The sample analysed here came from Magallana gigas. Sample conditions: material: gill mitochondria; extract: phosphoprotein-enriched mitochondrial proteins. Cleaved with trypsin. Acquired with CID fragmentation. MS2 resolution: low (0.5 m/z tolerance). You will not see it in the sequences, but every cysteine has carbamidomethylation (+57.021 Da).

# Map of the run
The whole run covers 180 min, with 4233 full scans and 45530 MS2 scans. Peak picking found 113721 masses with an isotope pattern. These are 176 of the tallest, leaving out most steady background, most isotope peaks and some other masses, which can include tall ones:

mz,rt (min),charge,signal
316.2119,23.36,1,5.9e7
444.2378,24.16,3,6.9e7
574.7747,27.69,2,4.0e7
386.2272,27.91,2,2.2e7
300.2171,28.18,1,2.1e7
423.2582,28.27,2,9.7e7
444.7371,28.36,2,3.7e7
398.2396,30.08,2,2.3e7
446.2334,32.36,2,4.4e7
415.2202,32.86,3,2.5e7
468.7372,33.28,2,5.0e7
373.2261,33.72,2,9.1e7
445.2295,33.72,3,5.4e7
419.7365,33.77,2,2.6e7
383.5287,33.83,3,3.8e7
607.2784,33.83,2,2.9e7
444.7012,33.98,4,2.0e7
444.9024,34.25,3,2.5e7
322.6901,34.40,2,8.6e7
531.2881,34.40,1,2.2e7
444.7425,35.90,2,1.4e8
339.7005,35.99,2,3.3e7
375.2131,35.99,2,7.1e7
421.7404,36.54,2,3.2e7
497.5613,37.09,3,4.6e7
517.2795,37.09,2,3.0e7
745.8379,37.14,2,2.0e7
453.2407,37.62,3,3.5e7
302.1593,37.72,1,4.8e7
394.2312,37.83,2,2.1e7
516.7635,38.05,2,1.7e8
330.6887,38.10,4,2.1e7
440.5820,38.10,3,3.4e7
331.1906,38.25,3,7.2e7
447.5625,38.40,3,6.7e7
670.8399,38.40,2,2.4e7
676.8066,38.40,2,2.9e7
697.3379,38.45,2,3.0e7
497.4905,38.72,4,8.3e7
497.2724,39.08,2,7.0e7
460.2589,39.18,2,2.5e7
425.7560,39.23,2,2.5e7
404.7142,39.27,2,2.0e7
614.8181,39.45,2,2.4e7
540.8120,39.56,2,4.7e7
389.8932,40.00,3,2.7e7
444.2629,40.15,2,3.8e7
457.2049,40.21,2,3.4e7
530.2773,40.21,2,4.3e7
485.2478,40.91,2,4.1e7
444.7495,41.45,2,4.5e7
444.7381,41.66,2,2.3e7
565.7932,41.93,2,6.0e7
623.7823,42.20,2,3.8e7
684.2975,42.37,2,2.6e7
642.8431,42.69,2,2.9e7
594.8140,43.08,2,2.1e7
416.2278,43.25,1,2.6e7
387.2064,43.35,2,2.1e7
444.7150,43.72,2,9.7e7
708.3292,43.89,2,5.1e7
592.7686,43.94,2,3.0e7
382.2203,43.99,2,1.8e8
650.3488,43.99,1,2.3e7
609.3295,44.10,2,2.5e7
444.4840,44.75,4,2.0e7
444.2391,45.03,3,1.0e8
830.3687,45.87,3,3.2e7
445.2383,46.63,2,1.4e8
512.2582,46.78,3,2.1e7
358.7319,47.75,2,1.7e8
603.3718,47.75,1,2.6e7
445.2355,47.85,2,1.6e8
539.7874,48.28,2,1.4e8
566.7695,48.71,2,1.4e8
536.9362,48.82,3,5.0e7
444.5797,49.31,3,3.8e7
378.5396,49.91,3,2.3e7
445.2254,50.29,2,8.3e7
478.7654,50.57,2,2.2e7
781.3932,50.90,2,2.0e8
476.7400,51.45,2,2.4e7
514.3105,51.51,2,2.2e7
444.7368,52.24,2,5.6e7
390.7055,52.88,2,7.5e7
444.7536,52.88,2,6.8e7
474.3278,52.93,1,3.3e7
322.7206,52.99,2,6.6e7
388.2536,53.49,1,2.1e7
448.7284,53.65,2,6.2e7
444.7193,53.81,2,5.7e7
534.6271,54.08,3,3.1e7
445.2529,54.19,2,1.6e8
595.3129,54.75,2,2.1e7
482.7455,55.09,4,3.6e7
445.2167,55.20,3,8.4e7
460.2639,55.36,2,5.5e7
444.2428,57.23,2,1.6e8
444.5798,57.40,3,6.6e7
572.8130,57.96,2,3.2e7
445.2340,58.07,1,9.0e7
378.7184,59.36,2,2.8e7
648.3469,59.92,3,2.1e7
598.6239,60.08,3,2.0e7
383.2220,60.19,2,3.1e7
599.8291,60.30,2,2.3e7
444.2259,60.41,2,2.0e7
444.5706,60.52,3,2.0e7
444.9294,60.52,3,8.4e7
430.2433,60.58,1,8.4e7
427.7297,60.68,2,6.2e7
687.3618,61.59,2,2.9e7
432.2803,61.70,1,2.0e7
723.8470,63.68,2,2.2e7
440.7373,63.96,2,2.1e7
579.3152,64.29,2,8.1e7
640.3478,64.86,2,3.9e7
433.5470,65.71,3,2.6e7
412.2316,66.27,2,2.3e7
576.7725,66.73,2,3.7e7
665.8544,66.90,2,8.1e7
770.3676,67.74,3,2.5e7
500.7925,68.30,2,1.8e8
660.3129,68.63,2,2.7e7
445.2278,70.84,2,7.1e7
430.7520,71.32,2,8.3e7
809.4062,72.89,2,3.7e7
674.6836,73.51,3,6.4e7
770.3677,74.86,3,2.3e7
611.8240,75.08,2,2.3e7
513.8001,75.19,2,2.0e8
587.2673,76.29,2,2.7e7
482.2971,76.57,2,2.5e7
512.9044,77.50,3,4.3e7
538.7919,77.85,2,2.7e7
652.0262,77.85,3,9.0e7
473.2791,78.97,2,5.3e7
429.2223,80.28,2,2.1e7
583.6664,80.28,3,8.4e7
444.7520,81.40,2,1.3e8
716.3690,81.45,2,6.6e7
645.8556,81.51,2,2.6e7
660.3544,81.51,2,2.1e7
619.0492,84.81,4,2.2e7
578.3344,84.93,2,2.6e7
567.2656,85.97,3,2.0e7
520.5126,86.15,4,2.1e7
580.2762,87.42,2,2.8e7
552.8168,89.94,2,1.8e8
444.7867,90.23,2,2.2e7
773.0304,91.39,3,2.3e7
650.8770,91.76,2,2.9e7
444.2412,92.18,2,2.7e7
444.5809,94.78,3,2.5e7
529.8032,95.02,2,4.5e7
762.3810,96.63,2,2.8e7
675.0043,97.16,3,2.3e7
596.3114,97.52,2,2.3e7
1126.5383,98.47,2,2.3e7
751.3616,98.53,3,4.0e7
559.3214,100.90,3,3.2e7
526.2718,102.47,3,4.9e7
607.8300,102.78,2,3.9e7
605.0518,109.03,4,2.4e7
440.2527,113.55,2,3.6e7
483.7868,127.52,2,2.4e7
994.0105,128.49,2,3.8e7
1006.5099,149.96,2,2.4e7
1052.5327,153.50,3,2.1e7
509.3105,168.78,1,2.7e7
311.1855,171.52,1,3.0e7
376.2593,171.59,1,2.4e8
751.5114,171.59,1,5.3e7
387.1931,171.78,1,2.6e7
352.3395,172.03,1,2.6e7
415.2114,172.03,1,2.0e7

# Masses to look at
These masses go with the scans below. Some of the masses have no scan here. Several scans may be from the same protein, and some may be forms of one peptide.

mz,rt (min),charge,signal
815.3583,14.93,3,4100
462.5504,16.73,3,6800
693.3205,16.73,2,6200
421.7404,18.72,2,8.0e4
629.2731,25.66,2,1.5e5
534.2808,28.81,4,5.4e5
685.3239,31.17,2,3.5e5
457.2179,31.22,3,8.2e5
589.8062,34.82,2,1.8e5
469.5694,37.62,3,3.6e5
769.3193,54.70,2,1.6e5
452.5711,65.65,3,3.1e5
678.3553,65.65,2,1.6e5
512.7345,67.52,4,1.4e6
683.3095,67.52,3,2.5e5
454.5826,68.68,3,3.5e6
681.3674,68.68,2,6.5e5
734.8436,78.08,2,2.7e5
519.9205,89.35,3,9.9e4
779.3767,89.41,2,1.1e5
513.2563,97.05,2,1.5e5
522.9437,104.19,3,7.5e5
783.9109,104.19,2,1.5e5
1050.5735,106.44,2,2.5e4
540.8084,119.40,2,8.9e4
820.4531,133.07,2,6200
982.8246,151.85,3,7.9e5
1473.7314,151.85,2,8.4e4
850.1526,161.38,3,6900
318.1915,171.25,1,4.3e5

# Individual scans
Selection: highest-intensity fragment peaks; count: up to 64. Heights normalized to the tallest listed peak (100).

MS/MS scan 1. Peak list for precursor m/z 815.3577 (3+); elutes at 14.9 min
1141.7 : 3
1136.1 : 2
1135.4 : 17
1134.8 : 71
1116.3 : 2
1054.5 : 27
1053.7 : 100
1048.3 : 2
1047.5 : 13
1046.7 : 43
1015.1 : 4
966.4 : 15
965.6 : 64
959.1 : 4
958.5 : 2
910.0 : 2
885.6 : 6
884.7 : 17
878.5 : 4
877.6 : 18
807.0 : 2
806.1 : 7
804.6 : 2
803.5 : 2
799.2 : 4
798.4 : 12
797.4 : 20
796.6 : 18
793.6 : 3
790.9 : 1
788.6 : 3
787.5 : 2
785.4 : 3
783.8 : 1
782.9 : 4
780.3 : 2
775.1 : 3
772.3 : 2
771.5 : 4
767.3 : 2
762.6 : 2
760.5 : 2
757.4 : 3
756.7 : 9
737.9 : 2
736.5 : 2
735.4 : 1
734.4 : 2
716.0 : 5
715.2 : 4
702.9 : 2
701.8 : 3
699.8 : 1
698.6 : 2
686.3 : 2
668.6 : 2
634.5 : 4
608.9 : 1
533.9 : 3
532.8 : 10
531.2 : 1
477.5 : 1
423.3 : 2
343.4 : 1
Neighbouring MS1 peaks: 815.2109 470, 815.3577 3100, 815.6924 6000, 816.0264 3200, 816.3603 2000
Labelled peaks: no assignments
Peptide call: none found

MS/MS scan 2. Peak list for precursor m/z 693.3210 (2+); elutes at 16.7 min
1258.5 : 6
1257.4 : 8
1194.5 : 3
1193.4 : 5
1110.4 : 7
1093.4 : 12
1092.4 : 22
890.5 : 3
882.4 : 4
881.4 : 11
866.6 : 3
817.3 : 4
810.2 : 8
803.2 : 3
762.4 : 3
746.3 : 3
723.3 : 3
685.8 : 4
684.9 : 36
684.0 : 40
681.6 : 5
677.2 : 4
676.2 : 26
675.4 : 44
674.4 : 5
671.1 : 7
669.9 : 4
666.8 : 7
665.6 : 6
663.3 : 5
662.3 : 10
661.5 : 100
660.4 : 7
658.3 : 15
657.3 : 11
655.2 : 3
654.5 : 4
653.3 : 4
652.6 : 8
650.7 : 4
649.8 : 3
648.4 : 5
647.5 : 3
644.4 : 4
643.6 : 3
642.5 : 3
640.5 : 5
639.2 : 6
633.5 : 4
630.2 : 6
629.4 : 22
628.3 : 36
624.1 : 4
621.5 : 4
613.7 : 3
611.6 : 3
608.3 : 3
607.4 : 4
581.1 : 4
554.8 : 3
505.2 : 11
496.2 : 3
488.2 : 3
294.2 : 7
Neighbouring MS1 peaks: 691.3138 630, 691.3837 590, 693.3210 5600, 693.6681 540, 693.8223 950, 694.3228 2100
Labelled peaks: {"294.2": "y2", "488.2": "b4-NH3", "496.2": "y4", "505.2": "b4", "624.1": "y5", "663.3": "b6", "684.0": "precursor-H2O++", "723.3": "y6", "762.4": "b7", "810.2": "y7", "881.4": "y8", "882.4": "y8 isotope", "890.5": "b8", "1092.4": "b10", "1093.4": "b10 isotope", "1110.4": "y10", "1257.4": "y11", "1258.5": "y11 isotope"}
Peptide call: KFNDASVQSDM(ox)K
Certainty: very strong
Lower-ranked matches: none
Source protein: 71kDa heat shock connate protein (hsp70, Q9XZJ2, Magallana gigas)

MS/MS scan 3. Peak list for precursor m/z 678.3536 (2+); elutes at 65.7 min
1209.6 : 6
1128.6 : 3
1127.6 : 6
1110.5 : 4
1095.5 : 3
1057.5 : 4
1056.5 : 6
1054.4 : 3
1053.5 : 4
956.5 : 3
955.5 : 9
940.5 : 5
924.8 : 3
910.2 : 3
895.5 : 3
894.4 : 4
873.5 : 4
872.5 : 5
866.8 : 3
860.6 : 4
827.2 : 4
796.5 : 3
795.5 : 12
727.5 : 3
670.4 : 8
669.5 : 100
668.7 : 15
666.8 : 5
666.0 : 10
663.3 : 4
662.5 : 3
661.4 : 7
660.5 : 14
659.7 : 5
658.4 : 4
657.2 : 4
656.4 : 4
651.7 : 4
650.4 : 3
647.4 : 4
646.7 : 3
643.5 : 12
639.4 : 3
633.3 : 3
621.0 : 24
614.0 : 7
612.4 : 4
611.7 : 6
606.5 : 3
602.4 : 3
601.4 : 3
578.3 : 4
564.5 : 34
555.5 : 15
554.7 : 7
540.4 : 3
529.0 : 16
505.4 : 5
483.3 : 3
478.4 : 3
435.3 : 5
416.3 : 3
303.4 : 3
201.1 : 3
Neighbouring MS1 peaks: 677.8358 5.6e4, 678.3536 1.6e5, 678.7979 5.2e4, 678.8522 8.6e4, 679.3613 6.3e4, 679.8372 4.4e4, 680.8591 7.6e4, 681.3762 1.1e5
Labelled peaks: {"201.1": "a2", "416.3": "y4", "529.0": "y9++", "564.5": "y10++", "621.0": "y11++", "658.4": "y6", "669.5": "precursor-H2O++", "795.5": "y7", "796.5": "y7 isotope", "940.5": "b8", "955.5": "y8", "956.5": "y8 isotope", "1053.5": "b9", "1054.4": "b9 isotope", "1056.5": "y9", "1057.5": "y9 isotope", "1127.6": "y10", "1128.6": "y10 isotope", "1209.6": "b11"}
Peptide call: DIATCHEILGVK
Certainty: very strong
Lower-ranked matches: none
Source protein: DnaJ-like protein subfamily C member 4 (CGI_10010718, K1QBG6, Magallana gigas)

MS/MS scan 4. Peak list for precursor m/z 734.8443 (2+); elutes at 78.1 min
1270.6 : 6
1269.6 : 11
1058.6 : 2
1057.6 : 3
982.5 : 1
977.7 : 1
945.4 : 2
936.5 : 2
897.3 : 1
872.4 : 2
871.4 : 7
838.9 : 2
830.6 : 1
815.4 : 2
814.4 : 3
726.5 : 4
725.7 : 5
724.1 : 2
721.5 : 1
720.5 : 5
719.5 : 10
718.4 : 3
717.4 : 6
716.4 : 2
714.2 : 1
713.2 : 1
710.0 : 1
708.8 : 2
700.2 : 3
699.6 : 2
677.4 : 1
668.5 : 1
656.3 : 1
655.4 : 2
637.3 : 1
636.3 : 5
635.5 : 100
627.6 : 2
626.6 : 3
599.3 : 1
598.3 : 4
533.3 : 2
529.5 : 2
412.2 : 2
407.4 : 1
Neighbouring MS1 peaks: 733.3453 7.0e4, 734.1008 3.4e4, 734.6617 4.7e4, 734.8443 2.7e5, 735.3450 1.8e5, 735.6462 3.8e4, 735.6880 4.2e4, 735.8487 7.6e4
Labelled peaks: {"529.5": "y9++", "533.3": "y4", "598.3": "b5", "599.3": "b5 isotope", "635.5": "y11++", "717.4": "y6", "718.4": "y6 isotope", "814.4": "y7", "815.4": "y7 isotope", "871.4": "y8", "872.4": "y8 isotope", "936.5": "b9", "1057.6": "y9", "1058.6": "y9 isotope", "1269.6": "y11", "1270.6": "y11 isotope"}
Peptide call: AQPDWGPALDENR
Certainty: very strong
Lower-ranked matches: none
Source protein: Transporter (CGI_10012490, K1QN64, Magallana gigas)

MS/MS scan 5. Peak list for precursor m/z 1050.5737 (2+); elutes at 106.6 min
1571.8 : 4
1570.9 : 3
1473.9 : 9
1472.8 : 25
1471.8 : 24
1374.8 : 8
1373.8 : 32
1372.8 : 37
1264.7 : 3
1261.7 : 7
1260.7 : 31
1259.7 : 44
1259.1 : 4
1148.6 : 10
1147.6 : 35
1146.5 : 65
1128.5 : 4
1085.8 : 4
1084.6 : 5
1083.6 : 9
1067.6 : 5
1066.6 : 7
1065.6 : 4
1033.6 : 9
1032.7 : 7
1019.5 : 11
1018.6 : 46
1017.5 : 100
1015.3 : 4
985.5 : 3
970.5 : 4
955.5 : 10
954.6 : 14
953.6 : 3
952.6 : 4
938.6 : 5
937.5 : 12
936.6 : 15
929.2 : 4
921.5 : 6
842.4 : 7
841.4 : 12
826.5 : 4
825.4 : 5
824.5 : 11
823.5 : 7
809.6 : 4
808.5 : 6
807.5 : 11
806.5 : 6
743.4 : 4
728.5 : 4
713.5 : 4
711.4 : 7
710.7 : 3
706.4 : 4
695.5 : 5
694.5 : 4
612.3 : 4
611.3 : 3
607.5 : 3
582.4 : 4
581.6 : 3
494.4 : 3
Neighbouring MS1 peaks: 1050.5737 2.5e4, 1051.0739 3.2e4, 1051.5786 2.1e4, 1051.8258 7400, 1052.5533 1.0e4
Labelled peaks: {"611.3": "b6-H2O", "612.3": "b6-NH3", "706.4": "y6", "711.4": "b7-NH3", "728.5": "b7", "807.5": "y7", "808.5": "y7 isotope", "823.5": "b8-H2O", "824.5": "b8-NH3", "825.4": "b8-NH3 isotope", "841.4": "b8", "842.4": "b8 isotope", "936.6": "b9-H2O", "954.6": "b9", "955.5": "b9 isotope", "1017.5": "y9", "1018.6": "y9 isotope", "1065.6": "b10-H2O", "1066.6": "b10-NH3", "1067.6": "b10-NH3 isotope", "1083.6": "b10", "1084.6": "b10 isotope", "1128.5": "y10-H2O", "1146.5": "y10", "1147.6": "y10 isotope", "1259.7": "y11", "1260.7": "y11 isotope", "1372.8": "y12", "1373.8": "y12 isotope", "1471.8": "y13", "1472.8": "y13 isotope", "1570.9": "y14", "1571.8": "y14 isotope"}
Peptide call: IQSNSVVILEPLTTCNIAK
Certainty: strong
Lower-ranked matches: none
Source protein: Plexin domain-containing protein 2 (CGI_10023509, K1R4B8, Magallana gigas)

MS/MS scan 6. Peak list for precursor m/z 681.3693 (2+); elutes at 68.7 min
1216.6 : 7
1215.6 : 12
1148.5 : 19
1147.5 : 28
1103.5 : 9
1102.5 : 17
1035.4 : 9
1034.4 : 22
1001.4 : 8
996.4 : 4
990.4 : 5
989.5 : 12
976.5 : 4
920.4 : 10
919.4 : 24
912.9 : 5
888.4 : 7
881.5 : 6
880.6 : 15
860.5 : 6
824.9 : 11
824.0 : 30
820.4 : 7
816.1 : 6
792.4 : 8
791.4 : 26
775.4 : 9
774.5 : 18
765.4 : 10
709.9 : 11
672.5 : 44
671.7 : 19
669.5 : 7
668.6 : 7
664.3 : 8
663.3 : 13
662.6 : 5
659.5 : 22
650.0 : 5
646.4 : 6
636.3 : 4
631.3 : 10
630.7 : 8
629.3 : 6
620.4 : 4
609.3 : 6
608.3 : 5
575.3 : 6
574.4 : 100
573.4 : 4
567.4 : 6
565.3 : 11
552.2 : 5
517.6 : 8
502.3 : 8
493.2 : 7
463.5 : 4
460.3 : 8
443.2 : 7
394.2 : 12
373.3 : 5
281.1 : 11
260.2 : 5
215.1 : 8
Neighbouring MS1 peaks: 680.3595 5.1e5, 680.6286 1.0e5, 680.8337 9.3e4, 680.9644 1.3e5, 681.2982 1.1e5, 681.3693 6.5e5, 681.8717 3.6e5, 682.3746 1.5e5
Labelled peaks: {"215.1": "b2", "260.2": "y2", "373.3": "y3", "443.2": "b4", "460.3": "y7++", "502.3": "y4", "517.6": "y8++", "565.3": "y9-H2O++", "574.4": "y9++", "631.3": "y5", "672.5": "precursor-H2O++", "791.4": "y6", "792.4": "y6 isotope", "860.5": "b7", "919.4": "y7", "920.4": "y7 isotope", "989.5": "b8", "990.4": "b8 isotope", "1034.4": "y8", "1035.4": "y8 isotope", "1102.5": "b9", "1103.5": "b9 isotope", "1147.5": "y9", "1148.5": "y9 isotope", "1215.6": "b10", "1216.6": "b10 isotope"}
Peptide call: TILDKCEEIIK
Certainty: very strong
Lower-ranked matches: none
Source protein: 71kDa heat shock connate protein (hsp70, Q9XZJ2, Magallana gigas)

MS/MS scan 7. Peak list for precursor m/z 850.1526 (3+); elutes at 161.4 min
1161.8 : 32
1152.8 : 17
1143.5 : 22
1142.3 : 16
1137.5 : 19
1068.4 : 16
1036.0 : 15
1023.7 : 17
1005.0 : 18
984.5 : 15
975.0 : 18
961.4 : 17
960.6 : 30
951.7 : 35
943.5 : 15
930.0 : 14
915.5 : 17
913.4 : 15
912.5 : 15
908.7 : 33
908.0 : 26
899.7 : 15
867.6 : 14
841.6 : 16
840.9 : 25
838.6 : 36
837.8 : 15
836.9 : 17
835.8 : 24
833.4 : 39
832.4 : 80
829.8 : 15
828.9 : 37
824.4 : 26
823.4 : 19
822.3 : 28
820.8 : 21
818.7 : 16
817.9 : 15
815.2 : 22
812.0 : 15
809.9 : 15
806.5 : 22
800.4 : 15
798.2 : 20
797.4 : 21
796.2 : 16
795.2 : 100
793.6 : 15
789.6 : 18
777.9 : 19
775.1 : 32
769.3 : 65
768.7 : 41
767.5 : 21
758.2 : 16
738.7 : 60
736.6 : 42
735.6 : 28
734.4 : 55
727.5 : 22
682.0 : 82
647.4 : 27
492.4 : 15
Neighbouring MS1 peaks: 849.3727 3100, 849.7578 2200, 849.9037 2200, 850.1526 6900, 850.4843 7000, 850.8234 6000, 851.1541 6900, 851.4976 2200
Labelled peaks: {"647.4": "y6", "734.4": "y7", "738.7": "b13++", "795.2": "b14++", "828.9": "y15++", "951.7": "b17++", "960.6": "y9", "961.4": "y9 isotope", "1137.5": "b21++", "1161.8": "y21++"}
Peptide call: LIPQLPVMENLLNILISNSGLEK
Certainty: strong
Lower-ranked matches: none
Source protein: Ras-related GTP-binding protein C (A0A8W8NGW2, Magallana gigas)

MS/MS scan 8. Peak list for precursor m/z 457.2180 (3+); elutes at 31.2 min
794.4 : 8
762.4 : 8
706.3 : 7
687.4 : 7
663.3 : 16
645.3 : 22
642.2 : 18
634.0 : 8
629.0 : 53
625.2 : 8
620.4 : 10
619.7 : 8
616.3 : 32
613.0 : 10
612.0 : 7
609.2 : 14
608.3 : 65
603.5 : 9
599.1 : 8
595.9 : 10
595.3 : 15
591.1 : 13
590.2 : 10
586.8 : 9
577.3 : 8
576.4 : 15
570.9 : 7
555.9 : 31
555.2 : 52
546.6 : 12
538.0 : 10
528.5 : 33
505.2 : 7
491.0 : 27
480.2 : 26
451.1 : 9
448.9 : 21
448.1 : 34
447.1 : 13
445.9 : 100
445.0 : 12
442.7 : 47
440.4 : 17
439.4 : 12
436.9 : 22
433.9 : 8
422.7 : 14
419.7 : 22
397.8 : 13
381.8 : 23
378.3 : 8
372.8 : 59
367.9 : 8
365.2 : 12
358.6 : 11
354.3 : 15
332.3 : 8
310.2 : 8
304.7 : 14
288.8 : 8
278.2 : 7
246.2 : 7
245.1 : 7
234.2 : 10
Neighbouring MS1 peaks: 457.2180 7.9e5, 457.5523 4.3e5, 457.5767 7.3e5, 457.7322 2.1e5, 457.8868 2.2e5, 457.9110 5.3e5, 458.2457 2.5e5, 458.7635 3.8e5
Relative to scan 2, this peptide measures about 16.00 Da lighter. Recurring here: that scan's b4, b6 and b7. Moved by the same mass: that scan's y2 to 278.2, y4 to 480.2, y5 to 608.3, y7 to 794.4.
Labelled peaks: {"278.2": "y2", "288.8": "b5++", "332.3": "b6++", "354.3": "y6++", "372.8": "b7-H2O++", "381.8": "b7++", "397.8": "y7++", "445.9": "b8++", "480.2": "y4", "491.0": "y9++", "505.2": "b4", "576.4": "b5", "608.3": "y5", "609.2": "y5 isotope", "663.3": "b6", "762.4": "b7", "794.4": "y7"}
Peptide call: KFNDASVQSDMK
Certainty: very strong
Lower-ranked matches: none
Source protein: 71kDa heat shock connate protein (hsp70, Q9XZJ2, Magallana gigas)

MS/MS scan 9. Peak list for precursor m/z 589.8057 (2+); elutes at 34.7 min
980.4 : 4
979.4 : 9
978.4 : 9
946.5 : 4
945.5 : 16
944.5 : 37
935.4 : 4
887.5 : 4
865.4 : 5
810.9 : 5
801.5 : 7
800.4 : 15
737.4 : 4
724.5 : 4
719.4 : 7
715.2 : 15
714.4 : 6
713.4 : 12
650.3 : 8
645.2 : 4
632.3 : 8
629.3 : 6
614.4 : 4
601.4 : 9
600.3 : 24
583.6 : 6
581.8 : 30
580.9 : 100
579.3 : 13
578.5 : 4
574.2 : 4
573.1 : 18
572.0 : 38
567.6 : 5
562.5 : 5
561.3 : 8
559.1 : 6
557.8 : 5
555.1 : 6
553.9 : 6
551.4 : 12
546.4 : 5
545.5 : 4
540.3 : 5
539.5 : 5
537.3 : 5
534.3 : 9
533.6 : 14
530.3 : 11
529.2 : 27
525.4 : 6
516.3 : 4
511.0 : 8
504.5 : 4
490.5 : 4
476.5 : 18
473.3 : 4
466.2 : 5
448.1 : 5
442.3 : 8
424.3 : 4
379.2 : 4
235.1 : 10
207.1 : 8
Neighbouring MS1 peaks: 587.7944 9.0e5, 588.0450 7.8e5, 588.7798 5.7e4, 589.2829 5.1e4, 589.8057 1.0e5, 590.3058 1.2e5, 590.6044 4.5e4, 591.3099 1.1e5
Labelled peaks: {"207.1": "a2", "235.1": "b2", "379.2": "b4", "424.3": "y4-H2O", "442.3": "y4", "448.1": "b5-H2O", "466.2": "b5", "529.2": "y5", "530.3": "y5 isotope", "561.3": "b6-H2O", "579.3": "b6", "580.9": "precursor-H2O++", "600.3": "y6", "601.4": "y6 isotope", "632.3": "b7-H2O", "650.3": "b7", "713.4": "y7", "714.4": "y7 isotope", "719.4": "b8-H2O", "737.4": "b8", "800.4": "y8", "801.5": "y8 isotope", "887.5": "y9", "935.4": "b10", "944.5": "y10", "945.5": "y10 isotope"}
Peptide call: YAGSSLASPTPK
Certainty: very strong
Lower-ranked matches: none
Source protein: Ig-like domain-containing protein (A0A8W8J8V8, Magallana gigas)

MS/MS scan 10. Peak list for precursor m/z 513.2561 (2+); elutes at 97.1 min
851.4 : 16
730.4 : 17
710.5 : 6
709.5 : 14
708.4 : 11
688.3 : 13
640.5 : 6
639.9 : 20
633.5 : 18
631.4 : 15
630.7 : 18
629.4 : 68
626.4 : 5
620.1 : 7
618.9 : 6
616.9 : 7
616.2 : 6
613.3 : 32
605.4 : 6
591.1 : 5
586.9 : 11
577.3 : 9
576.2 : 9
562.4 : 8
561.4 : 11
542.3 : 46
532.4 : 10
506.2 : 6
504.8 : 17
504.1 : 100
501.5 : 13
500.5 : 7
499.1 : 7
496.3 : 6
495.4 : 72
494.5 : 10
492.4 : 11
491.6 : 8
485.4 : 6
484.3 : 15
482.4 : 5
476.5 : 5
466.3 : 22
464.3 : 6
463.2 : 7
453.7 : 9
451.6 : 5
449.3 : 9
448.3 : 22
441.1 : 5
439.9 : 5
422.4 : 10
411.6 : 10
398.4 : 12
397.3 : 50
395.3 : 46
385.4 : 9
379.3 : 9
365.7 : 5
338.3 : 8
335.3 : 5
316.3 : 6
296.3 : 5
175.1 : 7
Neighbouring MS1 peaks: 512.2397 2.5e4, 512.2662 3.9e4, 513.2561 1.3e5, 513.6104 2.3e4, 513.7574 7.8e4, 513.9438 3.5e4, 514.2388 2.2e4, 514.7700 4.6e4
Labelled peaks: {"175.1": "y1", "296.3": "b3", "338.3": "y2", "365.7": "y6++", "379.3": "b4-H2O", "395.3": "y3", "397.3": "b4", "398.4": "b4 isotope", "422.4": "y7++", "466.3": "b5-H2O", "484.3": "b5", "485.4": "b5 isotope", "504.1": "precursor-H2O++", "542.3": "y4", "613.3": "b6-H2O", "629.4": "y5", "688.3": "b7", "730.4": "y6", "851.4": "b8"}
Peptide call: (pyro)-QALTSFGYR
Certainty: very strong
Lower-ranked matches: none
Source protein: Programmed cell death protein 6 (CGI_10023297, K1QIZ7, Magallana gigas)

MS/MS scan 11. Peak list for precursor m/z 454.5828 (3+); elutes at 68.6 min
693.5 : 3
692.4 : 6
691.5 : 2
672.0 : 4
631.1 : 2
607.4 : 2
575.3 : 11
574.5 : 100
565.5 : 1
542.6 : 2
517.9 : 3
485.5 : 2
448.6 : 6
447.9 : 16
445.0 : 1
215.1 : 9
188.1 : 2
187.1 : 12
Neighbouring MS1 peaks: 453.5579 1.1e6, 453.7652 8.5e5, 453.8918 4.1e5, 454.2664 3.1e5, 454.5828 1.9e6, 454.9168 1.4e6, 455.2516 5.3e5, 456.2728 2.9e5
Same neutral mass as scan 6, at another charge and at about the same time. The peaks in common include scan 6's b2, y8++ and y9++.
Labelled peaks: {"187.1": "a2 or y3++", "215.1": "b2", "448.6": "precursor-H2O+++", "517.9": "y8++", "574.5": "y9++", "631.1": "y10++"}
Peptide call: TILDKCEEIIK
Certainty: strong
Lower-ranked matches: none
Source protein: 71kDa heat shock connate protein (hsp70, Q9XZJ2, Magallana gigas)

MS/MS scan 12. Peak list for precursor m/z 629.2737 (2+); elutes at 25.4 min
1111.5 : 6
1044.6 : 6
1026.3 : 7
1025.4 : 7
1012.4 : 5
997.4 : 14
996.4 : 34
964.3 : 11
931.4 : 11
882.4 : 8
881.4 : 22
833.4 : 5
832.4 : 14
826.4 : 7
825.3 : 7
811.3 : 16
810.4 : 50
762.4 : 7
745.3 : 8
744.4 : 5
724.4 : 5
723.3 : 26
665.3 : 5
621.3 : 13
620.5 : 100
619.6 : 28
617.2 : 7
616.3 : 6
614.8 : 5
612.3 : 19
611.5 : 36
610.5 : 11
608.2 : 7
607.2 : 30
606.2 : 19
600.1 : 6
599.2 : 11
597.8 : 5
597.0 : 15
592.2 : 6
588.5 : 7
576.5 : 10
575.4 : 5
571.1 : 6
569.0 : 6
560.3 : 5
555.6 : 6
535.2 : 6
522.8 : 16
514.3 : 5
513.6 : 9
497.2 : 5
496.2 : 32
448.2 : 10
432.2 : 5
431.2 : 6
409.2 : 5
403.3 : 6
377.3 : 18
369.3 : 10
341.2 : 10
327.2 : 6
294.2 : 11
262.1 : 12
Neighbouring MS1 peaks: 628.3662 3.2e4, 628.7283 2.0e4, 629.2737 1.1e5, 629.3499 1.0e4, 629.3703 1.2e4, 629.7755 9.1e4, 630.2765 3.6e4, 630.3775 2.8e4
Relative to scan 2, this peptide measures about 128.09 Da lighter. Recurring here: scan 2's y2, y4, y6, y7 and y8. Moved by the same mass: that scan's b4 to 377.3 (b3 here), b6 to 535.2 (b5 here), b8 to 762.4 (b7 here), b10 to 964.3 (b9 here).
Labelled peaks: {"262.1": "b2", "294.2": "y2", "377.3": "b3", "409.2": "y3", "431.2": "b4-NH3", "448.2": "b4", "496.2": "y4", "497.2": "y4 isotope", "535.2": "b5", "606.2": "y5-H2O", "607.2": "y5-NH3", "608.2": "y5-NH3 isotope", "616.3": "b6-H2O", "617.2": "b6-NH3", "620.5": "precursor-H2O++", "723.3": "y6", "724.4": "y6 isotope", "744.4": "b7-H2O", "745.3": "b7-NH3", "762.4": "b7", "810.4": "y7", "811.3": "y7 isotope", "832.4": "b8-NH3", "833.4": "b8-NH3 isotope", "881.4": "y8", "882.4": "y8 isotope", "964.3": "b9", "996.4": "y9", "997.4": "y9 isotope", "1111.5": "b10"}
Peptide call: FNDASVQSDM(ox)K
Certainty: very strong
Lower-ranked matches: none
Source protein: 71kDa heat shock connate protein (hsp70, Q9XZJ2, Magallana gigas)

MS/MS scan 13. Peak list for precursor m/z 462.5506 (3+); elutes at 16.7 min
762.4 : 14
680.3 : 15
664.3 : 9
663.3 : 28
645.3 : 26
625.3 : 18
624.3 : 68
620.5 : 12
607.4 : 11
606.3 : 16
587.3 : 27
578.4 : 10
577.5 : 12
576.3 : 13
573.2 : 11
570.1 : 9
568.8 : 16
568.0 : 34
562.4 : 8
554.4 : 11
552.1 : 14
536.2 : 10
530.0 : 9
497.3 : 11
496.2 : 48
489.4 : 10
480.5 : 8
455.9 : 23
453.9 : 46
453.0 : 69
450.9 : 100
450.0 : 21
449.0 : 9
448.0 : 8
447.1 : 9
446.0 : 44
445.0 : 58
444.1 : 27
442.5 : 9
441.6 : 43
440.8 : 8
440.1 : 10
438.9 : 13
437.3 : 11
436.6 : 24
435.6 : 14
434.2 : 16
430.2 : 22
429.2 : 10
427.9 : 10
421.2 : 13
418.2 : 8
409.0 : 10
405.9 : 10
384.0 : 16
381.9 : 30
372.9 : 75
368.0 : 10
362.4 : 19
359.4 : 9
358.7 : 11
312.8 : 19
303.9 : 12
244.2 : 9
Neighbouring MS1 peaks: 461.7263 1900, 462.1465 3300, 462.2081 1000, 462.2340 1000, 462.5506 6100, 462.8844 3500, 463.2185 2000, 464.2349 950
The same neutral mass as scan 2, at another charge and at about the same time. The peaks in common include scan 2's b6, b7, y4 and y5.
Labelled peaks: {"372.9": "b7-H2O++", "381.9": "b7++", "405.9": "y7++", "409.0": "y3", "441.6": "y8++", "489.4": "b9++", "496.2": "y4", "497.3": "y4 isotope", "576.3": "b5", "620.5": "b11++ or y11-H2O++", "624.3": "y5", "625.3": "y5 isotope", "663.3": "b6", "664.3": "b6 isotope", "762.4": "b7"}
Peptide call: KFNDASVQSDM(ox)K
Certainty: very strong
Lower-ranked matches: none
Source protein: 71kDa heat shock connate protein (hsp70, Q9XZJ2, Magallana gigas)

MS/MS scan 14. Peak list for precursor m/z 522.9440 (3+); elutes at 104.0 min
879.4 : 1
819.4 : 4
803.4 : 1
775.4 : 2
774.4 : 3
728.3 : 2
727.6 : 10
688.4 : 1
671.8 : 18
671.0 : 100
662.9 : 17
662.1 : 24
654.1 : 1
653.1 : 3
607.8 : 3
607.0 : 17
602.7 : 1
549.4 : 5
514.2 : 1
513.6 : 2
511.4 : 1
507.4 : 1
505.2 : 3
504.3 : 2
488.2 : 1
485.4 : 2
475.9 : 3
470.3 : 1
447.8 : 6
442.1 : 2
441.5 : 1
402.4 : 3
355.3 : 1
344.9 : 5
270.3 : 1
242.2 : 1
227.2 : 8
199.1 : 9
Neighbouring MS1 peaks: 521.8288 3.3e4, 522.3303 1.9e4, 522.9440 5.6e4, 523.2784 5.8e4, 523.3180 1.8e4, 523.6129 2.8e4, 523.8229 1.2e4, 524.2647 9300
Labelled peaks: {"199.1": "a2", "227.2": "b2", "402.4": "y7++", "447.8": "y11+++", "475.9": "y8++", "485.4": "y12+++", "549.4": "y9++", "607.0": "y10++", "662.1": "y11-H2O++ or y11-NH3++", "671.0": "y11++", "727.6": "y12++"}
Peptide call: LLQDFFNGKELDK
Certainty: very strong
Lower-ranked matches: none
Source protein: 71kDa heat shock connate protein (hsp70, Q9XZJ2, Magallana gigas) (or a close relative)

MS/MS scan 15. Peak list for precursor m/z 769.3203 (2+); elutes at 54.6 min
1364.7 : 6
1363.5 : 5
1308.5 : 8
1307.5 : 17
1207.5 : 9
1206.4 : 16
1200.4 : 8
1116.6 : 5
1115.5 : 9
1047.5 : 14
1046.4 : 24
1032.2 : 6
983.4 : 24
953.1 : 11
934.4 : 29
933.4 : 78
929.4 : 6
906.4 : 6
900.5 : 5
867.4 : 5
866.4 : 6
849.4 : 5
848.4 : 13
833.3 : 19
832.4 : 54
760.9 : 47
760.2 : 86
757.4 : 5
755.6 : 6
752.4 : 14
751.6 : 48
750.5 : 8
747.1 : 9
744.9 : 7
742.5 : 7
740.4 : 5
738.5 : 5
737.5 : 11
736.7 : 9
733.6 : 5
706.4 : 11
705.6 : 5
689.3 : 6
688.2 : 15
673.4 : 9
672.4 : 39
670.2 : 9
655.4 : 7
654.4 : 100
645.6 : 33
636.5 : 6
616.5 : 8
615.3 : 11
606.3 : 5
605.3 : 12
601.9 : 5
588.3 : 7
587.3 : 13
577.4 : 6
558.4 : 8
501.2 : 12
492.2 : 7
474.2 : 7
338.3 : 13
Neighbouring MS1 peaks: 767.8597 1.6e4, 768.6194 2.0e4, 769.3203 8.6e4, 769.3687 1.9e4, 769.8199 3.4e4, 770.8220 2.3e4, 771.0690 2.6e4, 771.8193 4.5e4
Labelled peaks: {"338.3": "y2", "474.2": "b4-H2O", "492.2": "b4", "501.2": "y3", "577.4": "a5", "587.3": "b5-H2O", "605.3": "b5", "606.3": "b5 isotope", "615.3": "y4", "654.4": "y10++", "672.4": "y5", "673.4": "y5 isotope", "688.2": "b6-H2O", "689.3": "b6-H2O isotope", "706.4": "b6", "760.2": "precursor-H2O++", "832.4": "y6", "833.3": "y6 isotope", "848.4": "b7-H2O", "849.4": "b7-H2O isotope", "866.4": "b7", "906.4": "b8-NH3", "933.4": "y7", "934.4": "y7 isotope", "1046.4": "y8", "1047.5": "y8 isotope", "1200.4": "b10", "1206.4": "y9", "1207.5": "y9 isotope", "1307.5": "y10", "1308.5": "y10 isotope", "1363.5": "b11"}
Peptide call: TETCLTCGNYYR
Certainty: very strong
Lower-ranked matches: none
Source protein: 39S ribosomal protein L32, mitochondrial (CGI_10000074, K1P224, Magallana gigas)

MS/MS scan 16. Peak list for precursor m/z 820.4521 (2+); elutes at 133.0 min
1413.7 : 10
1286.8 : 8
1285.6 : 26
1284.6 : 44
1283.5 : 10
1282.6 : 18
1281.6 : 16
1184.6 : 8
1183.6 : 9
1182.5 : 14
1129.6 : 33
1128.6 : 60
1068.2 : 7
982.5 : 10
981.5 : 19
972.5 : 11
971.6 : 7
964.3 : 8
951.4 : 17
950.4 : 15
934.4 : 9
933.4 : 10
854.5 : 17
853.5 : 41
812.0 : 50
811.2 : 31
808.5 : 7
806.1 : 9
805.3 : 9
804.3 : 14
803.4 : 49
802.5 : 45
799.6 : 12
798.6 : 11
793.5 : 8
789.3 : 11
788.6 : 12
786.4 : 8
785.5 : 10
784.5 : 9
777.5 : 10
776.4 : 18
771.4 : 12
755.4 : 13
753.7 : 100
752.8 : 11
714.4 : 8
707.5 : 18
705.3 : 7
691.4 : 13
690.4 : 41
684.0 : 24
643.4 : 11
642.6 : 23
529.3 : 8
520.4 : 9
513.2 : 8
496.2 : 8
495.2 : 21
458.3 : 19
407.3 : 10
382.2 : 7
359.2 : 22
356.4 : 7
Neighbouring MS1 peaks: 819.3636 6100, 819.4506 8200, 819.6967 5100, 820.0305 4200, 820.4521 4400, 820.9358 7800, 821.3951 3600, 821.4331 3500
Labelled peaks: {"356.4": "b3", "359.2": "y3", "458.3": "y4", "529.3": "y5", "707.5": "y13++", "755.4": "y7", "811.2": "precursor-H2O++", "1182.5": "b11", "1183.6": "b11 isotope", "1281.6": "b12", "1284.6": "y12", "1285.6": "y12 isotope", "1413.7": "y13"}
Peptide call: LIEPSDMVLLAVPDK
Certainty: very strong
Lower-ranked matches: none
Source protein: EH domain-binding protein 1 (A0A8W8ID40, Magallana gigas)

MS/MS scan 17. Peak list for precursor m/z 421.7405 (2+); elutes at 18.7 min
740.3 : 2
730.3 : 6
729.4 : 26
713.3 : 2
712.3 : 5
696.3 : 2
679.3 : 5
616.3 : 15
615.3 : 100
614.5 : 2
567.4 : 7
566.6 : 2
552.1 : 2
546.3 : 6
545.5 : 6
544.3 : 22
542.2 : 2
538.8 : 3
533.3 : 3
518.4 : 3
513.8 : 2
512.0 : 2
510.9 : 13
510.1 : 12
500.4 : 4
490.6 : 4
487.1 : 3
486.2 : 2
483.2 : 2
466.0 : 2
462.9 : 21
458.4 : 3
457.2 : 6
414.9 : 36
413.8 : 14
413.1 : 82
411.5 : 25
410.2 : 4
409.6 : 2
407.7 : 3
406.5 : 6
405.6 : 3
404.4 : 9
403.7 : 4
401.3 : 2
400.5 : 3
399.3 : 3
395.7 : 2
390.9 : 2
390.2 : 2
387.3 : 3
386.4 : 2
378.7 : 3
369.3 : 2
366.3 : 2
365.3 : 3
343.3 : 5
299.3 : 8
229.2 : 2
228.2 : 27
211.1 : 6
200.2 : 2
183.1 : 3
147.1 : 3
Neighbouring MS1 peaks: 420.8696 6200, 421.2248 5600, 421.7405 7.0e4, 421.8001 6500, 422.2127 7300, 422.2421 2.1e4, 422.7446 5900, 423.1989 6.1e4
Labelled peaks: {"147.1": "y1", "200.2": "a2", "211.1": "b2-NH3", "228.2": "b2", "299.3": "b3 or y6-H2O++", "343.3": "y3", "413.1": "precursor-H2O++", "457.2": "y4", "500.4": "b5", "544.3": "y5", "545.5": "y5 isotope", "615.3": "y6", "616.3": "y6 isotope", "679.3": "b7-NH3", "696.3": "b7", "712.3": "y7-NH3", "713.3": "y7-NH3 isotope", "729.4": "y7", "730.3": "y7 isotope"}
Peptide call: INASNPVK
Certainty: very strong
Lower-ranked matches: none
Source protein: Ras-related protein Rab-1A (A0A8W8HWK6, Magallana gigas)

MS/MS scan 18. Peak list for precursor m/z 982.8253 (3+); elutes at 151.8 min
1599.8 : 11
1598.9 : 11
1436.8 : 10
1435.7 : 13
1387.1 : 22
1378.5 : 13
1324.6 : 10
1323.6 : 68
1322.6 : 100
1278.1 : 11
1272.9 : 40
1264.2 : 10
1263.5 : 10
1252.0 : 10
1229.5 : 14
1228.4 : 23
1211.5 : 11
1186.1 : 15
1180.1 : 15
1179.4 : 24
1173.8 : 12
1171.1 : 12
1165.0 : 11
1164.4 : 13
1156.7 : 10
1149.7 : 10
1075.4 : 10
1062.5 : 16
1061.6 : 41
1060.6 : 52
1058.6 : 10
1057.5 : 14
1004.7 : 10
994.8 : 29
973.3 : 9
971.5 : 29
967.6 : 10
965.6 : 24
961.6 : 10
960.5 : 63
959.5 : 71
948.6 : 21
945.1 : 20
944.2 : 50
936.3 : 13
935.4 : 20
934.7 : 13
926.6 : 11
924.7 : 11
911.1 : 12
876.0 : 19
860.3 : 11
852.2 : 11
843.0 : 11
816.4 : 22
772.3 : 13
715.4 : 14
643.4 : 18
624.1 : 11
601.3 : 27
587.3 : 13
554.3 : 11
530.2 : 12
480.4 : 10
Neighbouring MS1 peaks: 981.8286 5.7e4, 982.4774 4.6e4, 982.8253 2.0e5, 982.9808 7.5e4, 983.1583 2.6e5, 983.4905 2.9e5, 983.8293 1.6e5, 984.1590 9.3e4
Labelled peaks: {"480.4": "y8++", "554.3": "b6-H2O", "601.3": "y5", "624.1": "y10++", "715.4": "y6", "860.3": "y15++", "944.2": "b18++", "959.5": "y8", "994.8": "b19++", "1060.6": "y9", "1061.6": "y9 isotope", "1173.8": "b22++"}
Peptide call: SGQISVNELQTALSNGTWTPFNPETVR
Certainty: strong
Lower-ranked matches: none
Source protein: Programmed cell death protein 6 (CGI_10023297, K1QIZ7, Magallana gigas)

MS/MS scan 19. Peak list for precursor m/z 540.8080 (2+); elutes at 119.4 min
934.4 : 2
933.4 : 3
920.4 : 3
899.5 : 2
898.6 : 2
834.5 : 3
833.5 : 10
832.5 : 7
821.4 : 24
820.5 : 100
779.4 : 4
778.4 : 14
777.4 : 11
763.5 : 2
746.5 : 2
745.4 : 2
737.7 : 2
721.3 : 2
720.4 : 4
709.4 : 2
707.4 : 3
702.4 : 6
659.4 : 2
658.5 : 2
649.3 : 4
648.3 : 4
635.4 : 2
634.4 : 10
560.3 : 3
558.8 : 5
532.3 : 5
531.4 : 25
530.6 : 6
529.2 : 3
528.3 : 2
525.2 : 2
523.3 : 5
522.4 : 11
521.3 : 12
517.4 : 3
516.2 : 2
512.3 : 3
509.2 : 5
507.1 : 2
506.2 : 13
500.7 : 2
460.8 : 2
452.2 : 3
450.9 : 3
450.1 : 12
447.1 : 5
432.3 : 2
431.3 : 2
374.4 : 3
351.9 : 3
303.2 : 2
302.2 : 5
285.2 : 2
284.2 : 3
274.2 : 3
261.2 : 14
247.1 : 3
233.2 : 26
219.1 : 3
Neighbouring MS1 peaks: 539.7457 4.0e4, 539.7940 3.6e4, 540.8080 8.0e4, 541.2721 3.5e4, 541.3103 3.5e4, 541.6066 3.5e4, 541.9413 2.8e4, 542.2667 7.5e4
Labelled peaks: {"233.2": "a2", "261.2": "b2", "374.4": "y3", "521.3": "y4", "560.3": "b5", "634.4": "y5", "635.4": "y5 isotope", "707.4": "b6", "745.4": "y6-H2O", "746.5": "y6-NH3", "763.5": "y6", "820.5": "y7", "821.4": "b7"}
Peptide call: FIGELFNLK
Certainty: very strong
Lower-ranked matches: none
Source protein: Eukaryotic translation initiation factor 4 gamma 1 (A0A8W8KB31, Magallana gigas)

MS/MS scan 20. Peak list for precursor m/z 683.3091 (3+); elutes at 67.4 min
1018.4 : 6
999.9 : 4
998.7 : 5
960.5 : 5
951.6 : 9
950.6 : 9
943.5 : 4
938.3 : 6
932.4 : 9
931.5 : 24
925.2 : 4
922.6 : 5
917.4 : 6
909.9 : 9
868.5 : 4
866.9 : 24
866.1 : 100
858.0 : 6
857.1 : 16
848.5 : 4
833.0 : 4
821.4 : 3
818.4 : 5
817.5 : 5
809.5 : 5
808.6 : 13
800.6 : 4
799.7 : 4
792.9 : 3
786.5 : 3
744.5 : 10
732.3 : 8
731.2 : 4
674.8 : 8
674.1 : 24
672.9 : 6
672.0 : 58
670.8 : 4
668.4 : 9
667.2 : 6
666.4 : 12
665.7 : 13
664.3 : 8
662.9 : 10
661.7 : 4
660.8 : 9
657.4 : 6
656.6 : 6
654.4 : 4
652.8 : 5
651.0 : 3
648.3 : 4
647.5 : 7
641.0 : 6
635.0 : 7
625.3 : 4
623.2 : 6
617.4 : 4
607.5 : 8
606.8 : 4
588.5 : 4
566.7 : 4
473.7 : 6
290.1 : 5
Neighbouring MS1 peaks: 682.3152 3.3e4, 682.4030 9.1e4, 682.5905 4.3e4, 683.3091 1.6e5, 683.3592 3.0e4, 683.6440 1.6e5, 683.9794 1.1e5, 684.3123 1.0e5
Labelled peaks: {"290.1": "a2", "744.5": "y12++", "808.6": "y13++", "857.1": "y14-H2O++", "866.1": "y14++", "931.5": "y15++", "951.6": "b15++"}
Peptide call: WMDQNQLADKEEFEHK
Certainty: very strong
Lower-ranked matches: none
Source protein: 71kDa heat shock connate protein (hsp70, Q9XZJ2, Magallana gigas)

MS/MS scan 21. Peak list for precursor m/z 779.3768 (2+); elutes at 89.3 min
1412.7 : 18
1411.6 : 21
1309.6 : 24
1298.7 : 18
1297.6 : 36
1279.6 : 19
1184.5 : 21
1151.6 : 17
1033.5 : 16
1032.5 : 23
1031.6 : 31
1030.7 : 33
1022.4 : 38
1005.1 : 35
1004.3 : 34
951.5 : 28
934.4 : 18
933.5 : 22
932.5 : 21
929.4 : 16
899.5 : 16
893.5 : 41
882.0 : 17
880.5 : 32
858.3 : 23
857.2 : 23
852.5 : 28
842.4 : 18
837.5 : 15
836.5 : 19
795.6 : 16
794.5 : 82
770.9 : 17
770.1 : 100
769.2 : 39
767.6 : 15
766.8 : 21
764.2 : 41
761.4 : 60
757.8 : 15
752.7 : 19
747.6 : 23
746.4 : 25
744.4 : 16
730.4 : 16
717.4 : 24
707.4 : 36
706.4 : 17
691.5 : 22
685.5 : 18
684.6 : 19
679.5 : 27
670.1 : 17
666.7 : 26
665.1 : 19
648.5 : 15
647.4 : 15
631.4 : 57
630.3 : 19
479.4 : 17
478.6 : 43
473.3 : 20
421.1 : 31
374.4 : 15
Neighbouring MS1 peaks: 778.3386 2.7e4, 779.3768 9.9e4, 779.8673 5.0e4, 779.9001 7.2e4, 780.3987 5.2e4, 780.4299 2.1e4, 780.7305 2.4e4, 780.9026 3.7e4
Labelled peaks: {"374.4": "y3", "473.3": "y4", "665.1": "b6", "707.4": "y6", "746.4": "b7-H2O", "764.2": "b7", "770.1": "precursor-H2O++", "794.5": "y7", "795.6": "y7 isotope", "893.5": "y8", "1022.4": "y9", "1151.6": "y10", "1184.5": "b11", "1279.6": "b12-H2O", "1297.6": "b12", "1298.7": "b12 isotope", "1309.6": "y12", "1411.6": "b13", "1412.7": "b13 isotope"}
Peptide call: TFSAEEVSSM(ox)VLNK
Certainty: very strong
Lower-ranked matches: none
Source protein: 71kDa heat shock connate protein (hsp70, Q9XZJ2, Magallana gigas)

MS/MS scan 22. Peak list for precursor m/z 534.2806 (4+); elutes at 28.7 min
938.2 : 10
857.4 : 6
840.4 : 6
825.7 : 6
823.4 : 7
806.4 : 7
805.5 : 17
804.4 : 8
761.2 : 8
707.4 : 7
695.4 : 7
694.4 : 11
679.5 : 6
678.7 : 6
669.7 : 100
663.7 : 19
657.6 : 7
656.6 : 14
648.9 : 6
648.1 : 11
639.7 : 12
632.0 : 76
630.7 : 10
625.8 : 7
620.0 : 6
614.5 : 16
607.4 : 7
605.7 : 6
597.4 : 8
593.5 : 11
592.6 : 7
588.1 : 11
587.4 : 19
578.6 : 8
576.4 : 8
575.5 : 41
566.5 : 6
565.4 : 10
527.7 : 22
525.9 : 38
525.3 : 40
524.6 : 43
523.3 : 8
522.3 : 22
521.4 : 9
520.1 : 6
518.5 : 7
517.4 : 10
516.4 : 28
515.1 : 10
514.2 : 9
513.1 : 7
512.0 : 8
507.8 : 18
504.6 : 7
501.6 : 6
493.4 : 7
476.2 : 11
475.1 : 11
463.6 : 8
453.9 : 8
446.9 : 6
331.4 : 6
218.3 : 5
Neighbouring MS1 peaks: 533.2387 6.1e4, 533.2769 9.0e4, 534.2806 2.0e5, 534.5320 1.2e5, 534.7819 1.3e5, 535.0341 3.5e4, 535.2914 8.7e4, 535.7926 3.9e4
Labelled peaks: {"218.3": "y2", "331.4": "y3", "493.4": "b8++", "507.8": "y13+++", "565.4": "y5", "575.5": "y10++", "593.5": "y15+++", "597.4": "b5-NH3", "614.5": "b5", "632.0": "y16+++", "639.7": "y11++", "656.6": "b11++", "663.7": "b17+++ or y17-H2O+++", "669.7": "y17+++", "694.4": "y6", "761.2": "y13++", "805.5": "y7-H2O", "823.4": "y7", "825.7": "y14++", "840.4": "b7-NH3", "857.4": "b7", "938.2": "y16-H2O++"}
Peptide call: KIDQENEKPTKEEYAIAK
Certainty: very strong
Lower-ranked matches: none
Source protein: Translocation protein SEC62 (A0A8W8JUI0, Magallana gigas)

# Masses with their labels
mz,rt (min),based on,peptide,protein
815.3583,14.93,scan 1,unlabelled,-
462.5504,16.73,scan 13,KFNDASVQSDM(ox)K,hsp70
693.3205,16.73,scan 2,KFNDASVQSDM(ox)K,hsp70
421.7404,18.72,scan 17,INASNPVK,Ras-related protein Rab-1A (A0A8W8HWK6)
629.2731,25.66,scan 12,FNDASVQSDM(ox)K,hsp70
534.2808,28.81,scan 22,KIDQENEKPTKEEYAIAK,Translocation protein SEC62 (A0A8W8JUI0)
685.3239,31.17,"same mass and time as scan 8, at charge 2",KFNDASVQSDMK,hsp70
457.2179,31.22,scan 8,KFNDASVQSDMK,hsp70
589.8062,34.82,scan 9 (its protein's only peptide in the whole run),YAGSSLASPTPK,Ig-like domain-containing protein (A0A8W8J8V8) (rests on one peptide)
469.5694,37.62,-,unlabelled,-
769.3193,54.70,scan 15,TETCLTCGNYYR,"39S ribosomal protein L32, mitochondrial (K1P224)"
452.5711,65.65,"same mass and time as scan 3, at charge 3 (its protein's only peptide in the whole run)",DIATCHEILGVK,DnaJ-like protein subfamily C member 4 (K1QBG6) (rests on one peptide)
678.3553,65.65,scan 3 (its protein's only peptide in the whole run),DIATCHEILGVK,DnaJ-like protein subfamily C member 4 (K1QBG6) (rests on one peptide)
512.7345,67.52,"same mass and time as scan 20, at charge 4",WMDQNQLADKEEFEHK,hsp70
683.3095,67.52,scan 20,WMDQNQLADKEEFEHK,hsp70
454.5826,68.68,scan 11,TILDKCEEIIK,hsp70
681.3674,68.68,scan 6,TILDKCEEIIK,hsp70
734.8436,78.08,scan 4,AQPDWGPALDENR,Transporter (K1QN64)
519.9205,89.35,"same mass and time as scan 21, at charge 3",TFSAEEVSSM(ox)VLNK,hsp70
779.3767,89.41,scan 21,TFSAEEVSSM(ox)VLNK,hsp70
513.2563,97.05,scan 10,(pyro)-QALTSFGYR,Programmed cell death protein 6 (K1QIZ7)
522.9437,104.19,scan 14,LLQDFFNGKELDK,hsp70 (or a close relative)
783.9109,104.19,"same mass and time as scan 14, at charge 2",LLQDFFNGKELDK,hsp70 (or a close relative)
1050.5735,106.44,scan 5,IQSNSVVILEPLTTCNIAK,Plexin domain-containing protein 2 (K1R4B8)
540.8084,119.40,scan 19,FIGELFNLK,Eukaryotic translation initiation factor 4 gamma 1 (A0A8W8KB31)
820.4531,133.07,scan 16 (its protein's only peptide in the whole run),LIEPSDMVLLAVPDK,EH domain-binding protein 1 (A0A8W8ID40) (rests on one peptide)
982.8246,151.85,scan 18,SGQISVNELQTALSNGTWTPFNPETVR,Programmed cell death protein 6 (K1QIZ7)
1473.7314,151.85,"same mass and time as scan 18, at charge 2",SGQISVNELQTALSNGTWTPFNPETVR,Programmed cell death protein 6 (K1QIZ7)
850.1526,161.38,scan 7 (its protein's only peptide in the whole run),LIPQLPVMENLLNILISNSGLEK,Ras-related GTP-binding protein C (A0A8W8NGW2) (rests on one peptide)
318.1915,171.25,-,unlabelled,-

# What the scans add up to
- Scans 2, 6, 8, 11, 12, 13, 14, 20 and 21: 6 peptides of 71kDa heat shock connate protein (hsp70, Q9XZJ2, Magallana gigas). These scans cover residues 79-90, 115-128, 355-367 and 575-601 of its 659 residues. 1 of the peptides could also come from a close relative.
- Scans 10 and 18: 2 peptides of Programmed cell death protein 6 (CGI_10023297, K1QIZ7, Magallana gigas). These scans cover residues 38-64 and 115-123 of its 190 residues.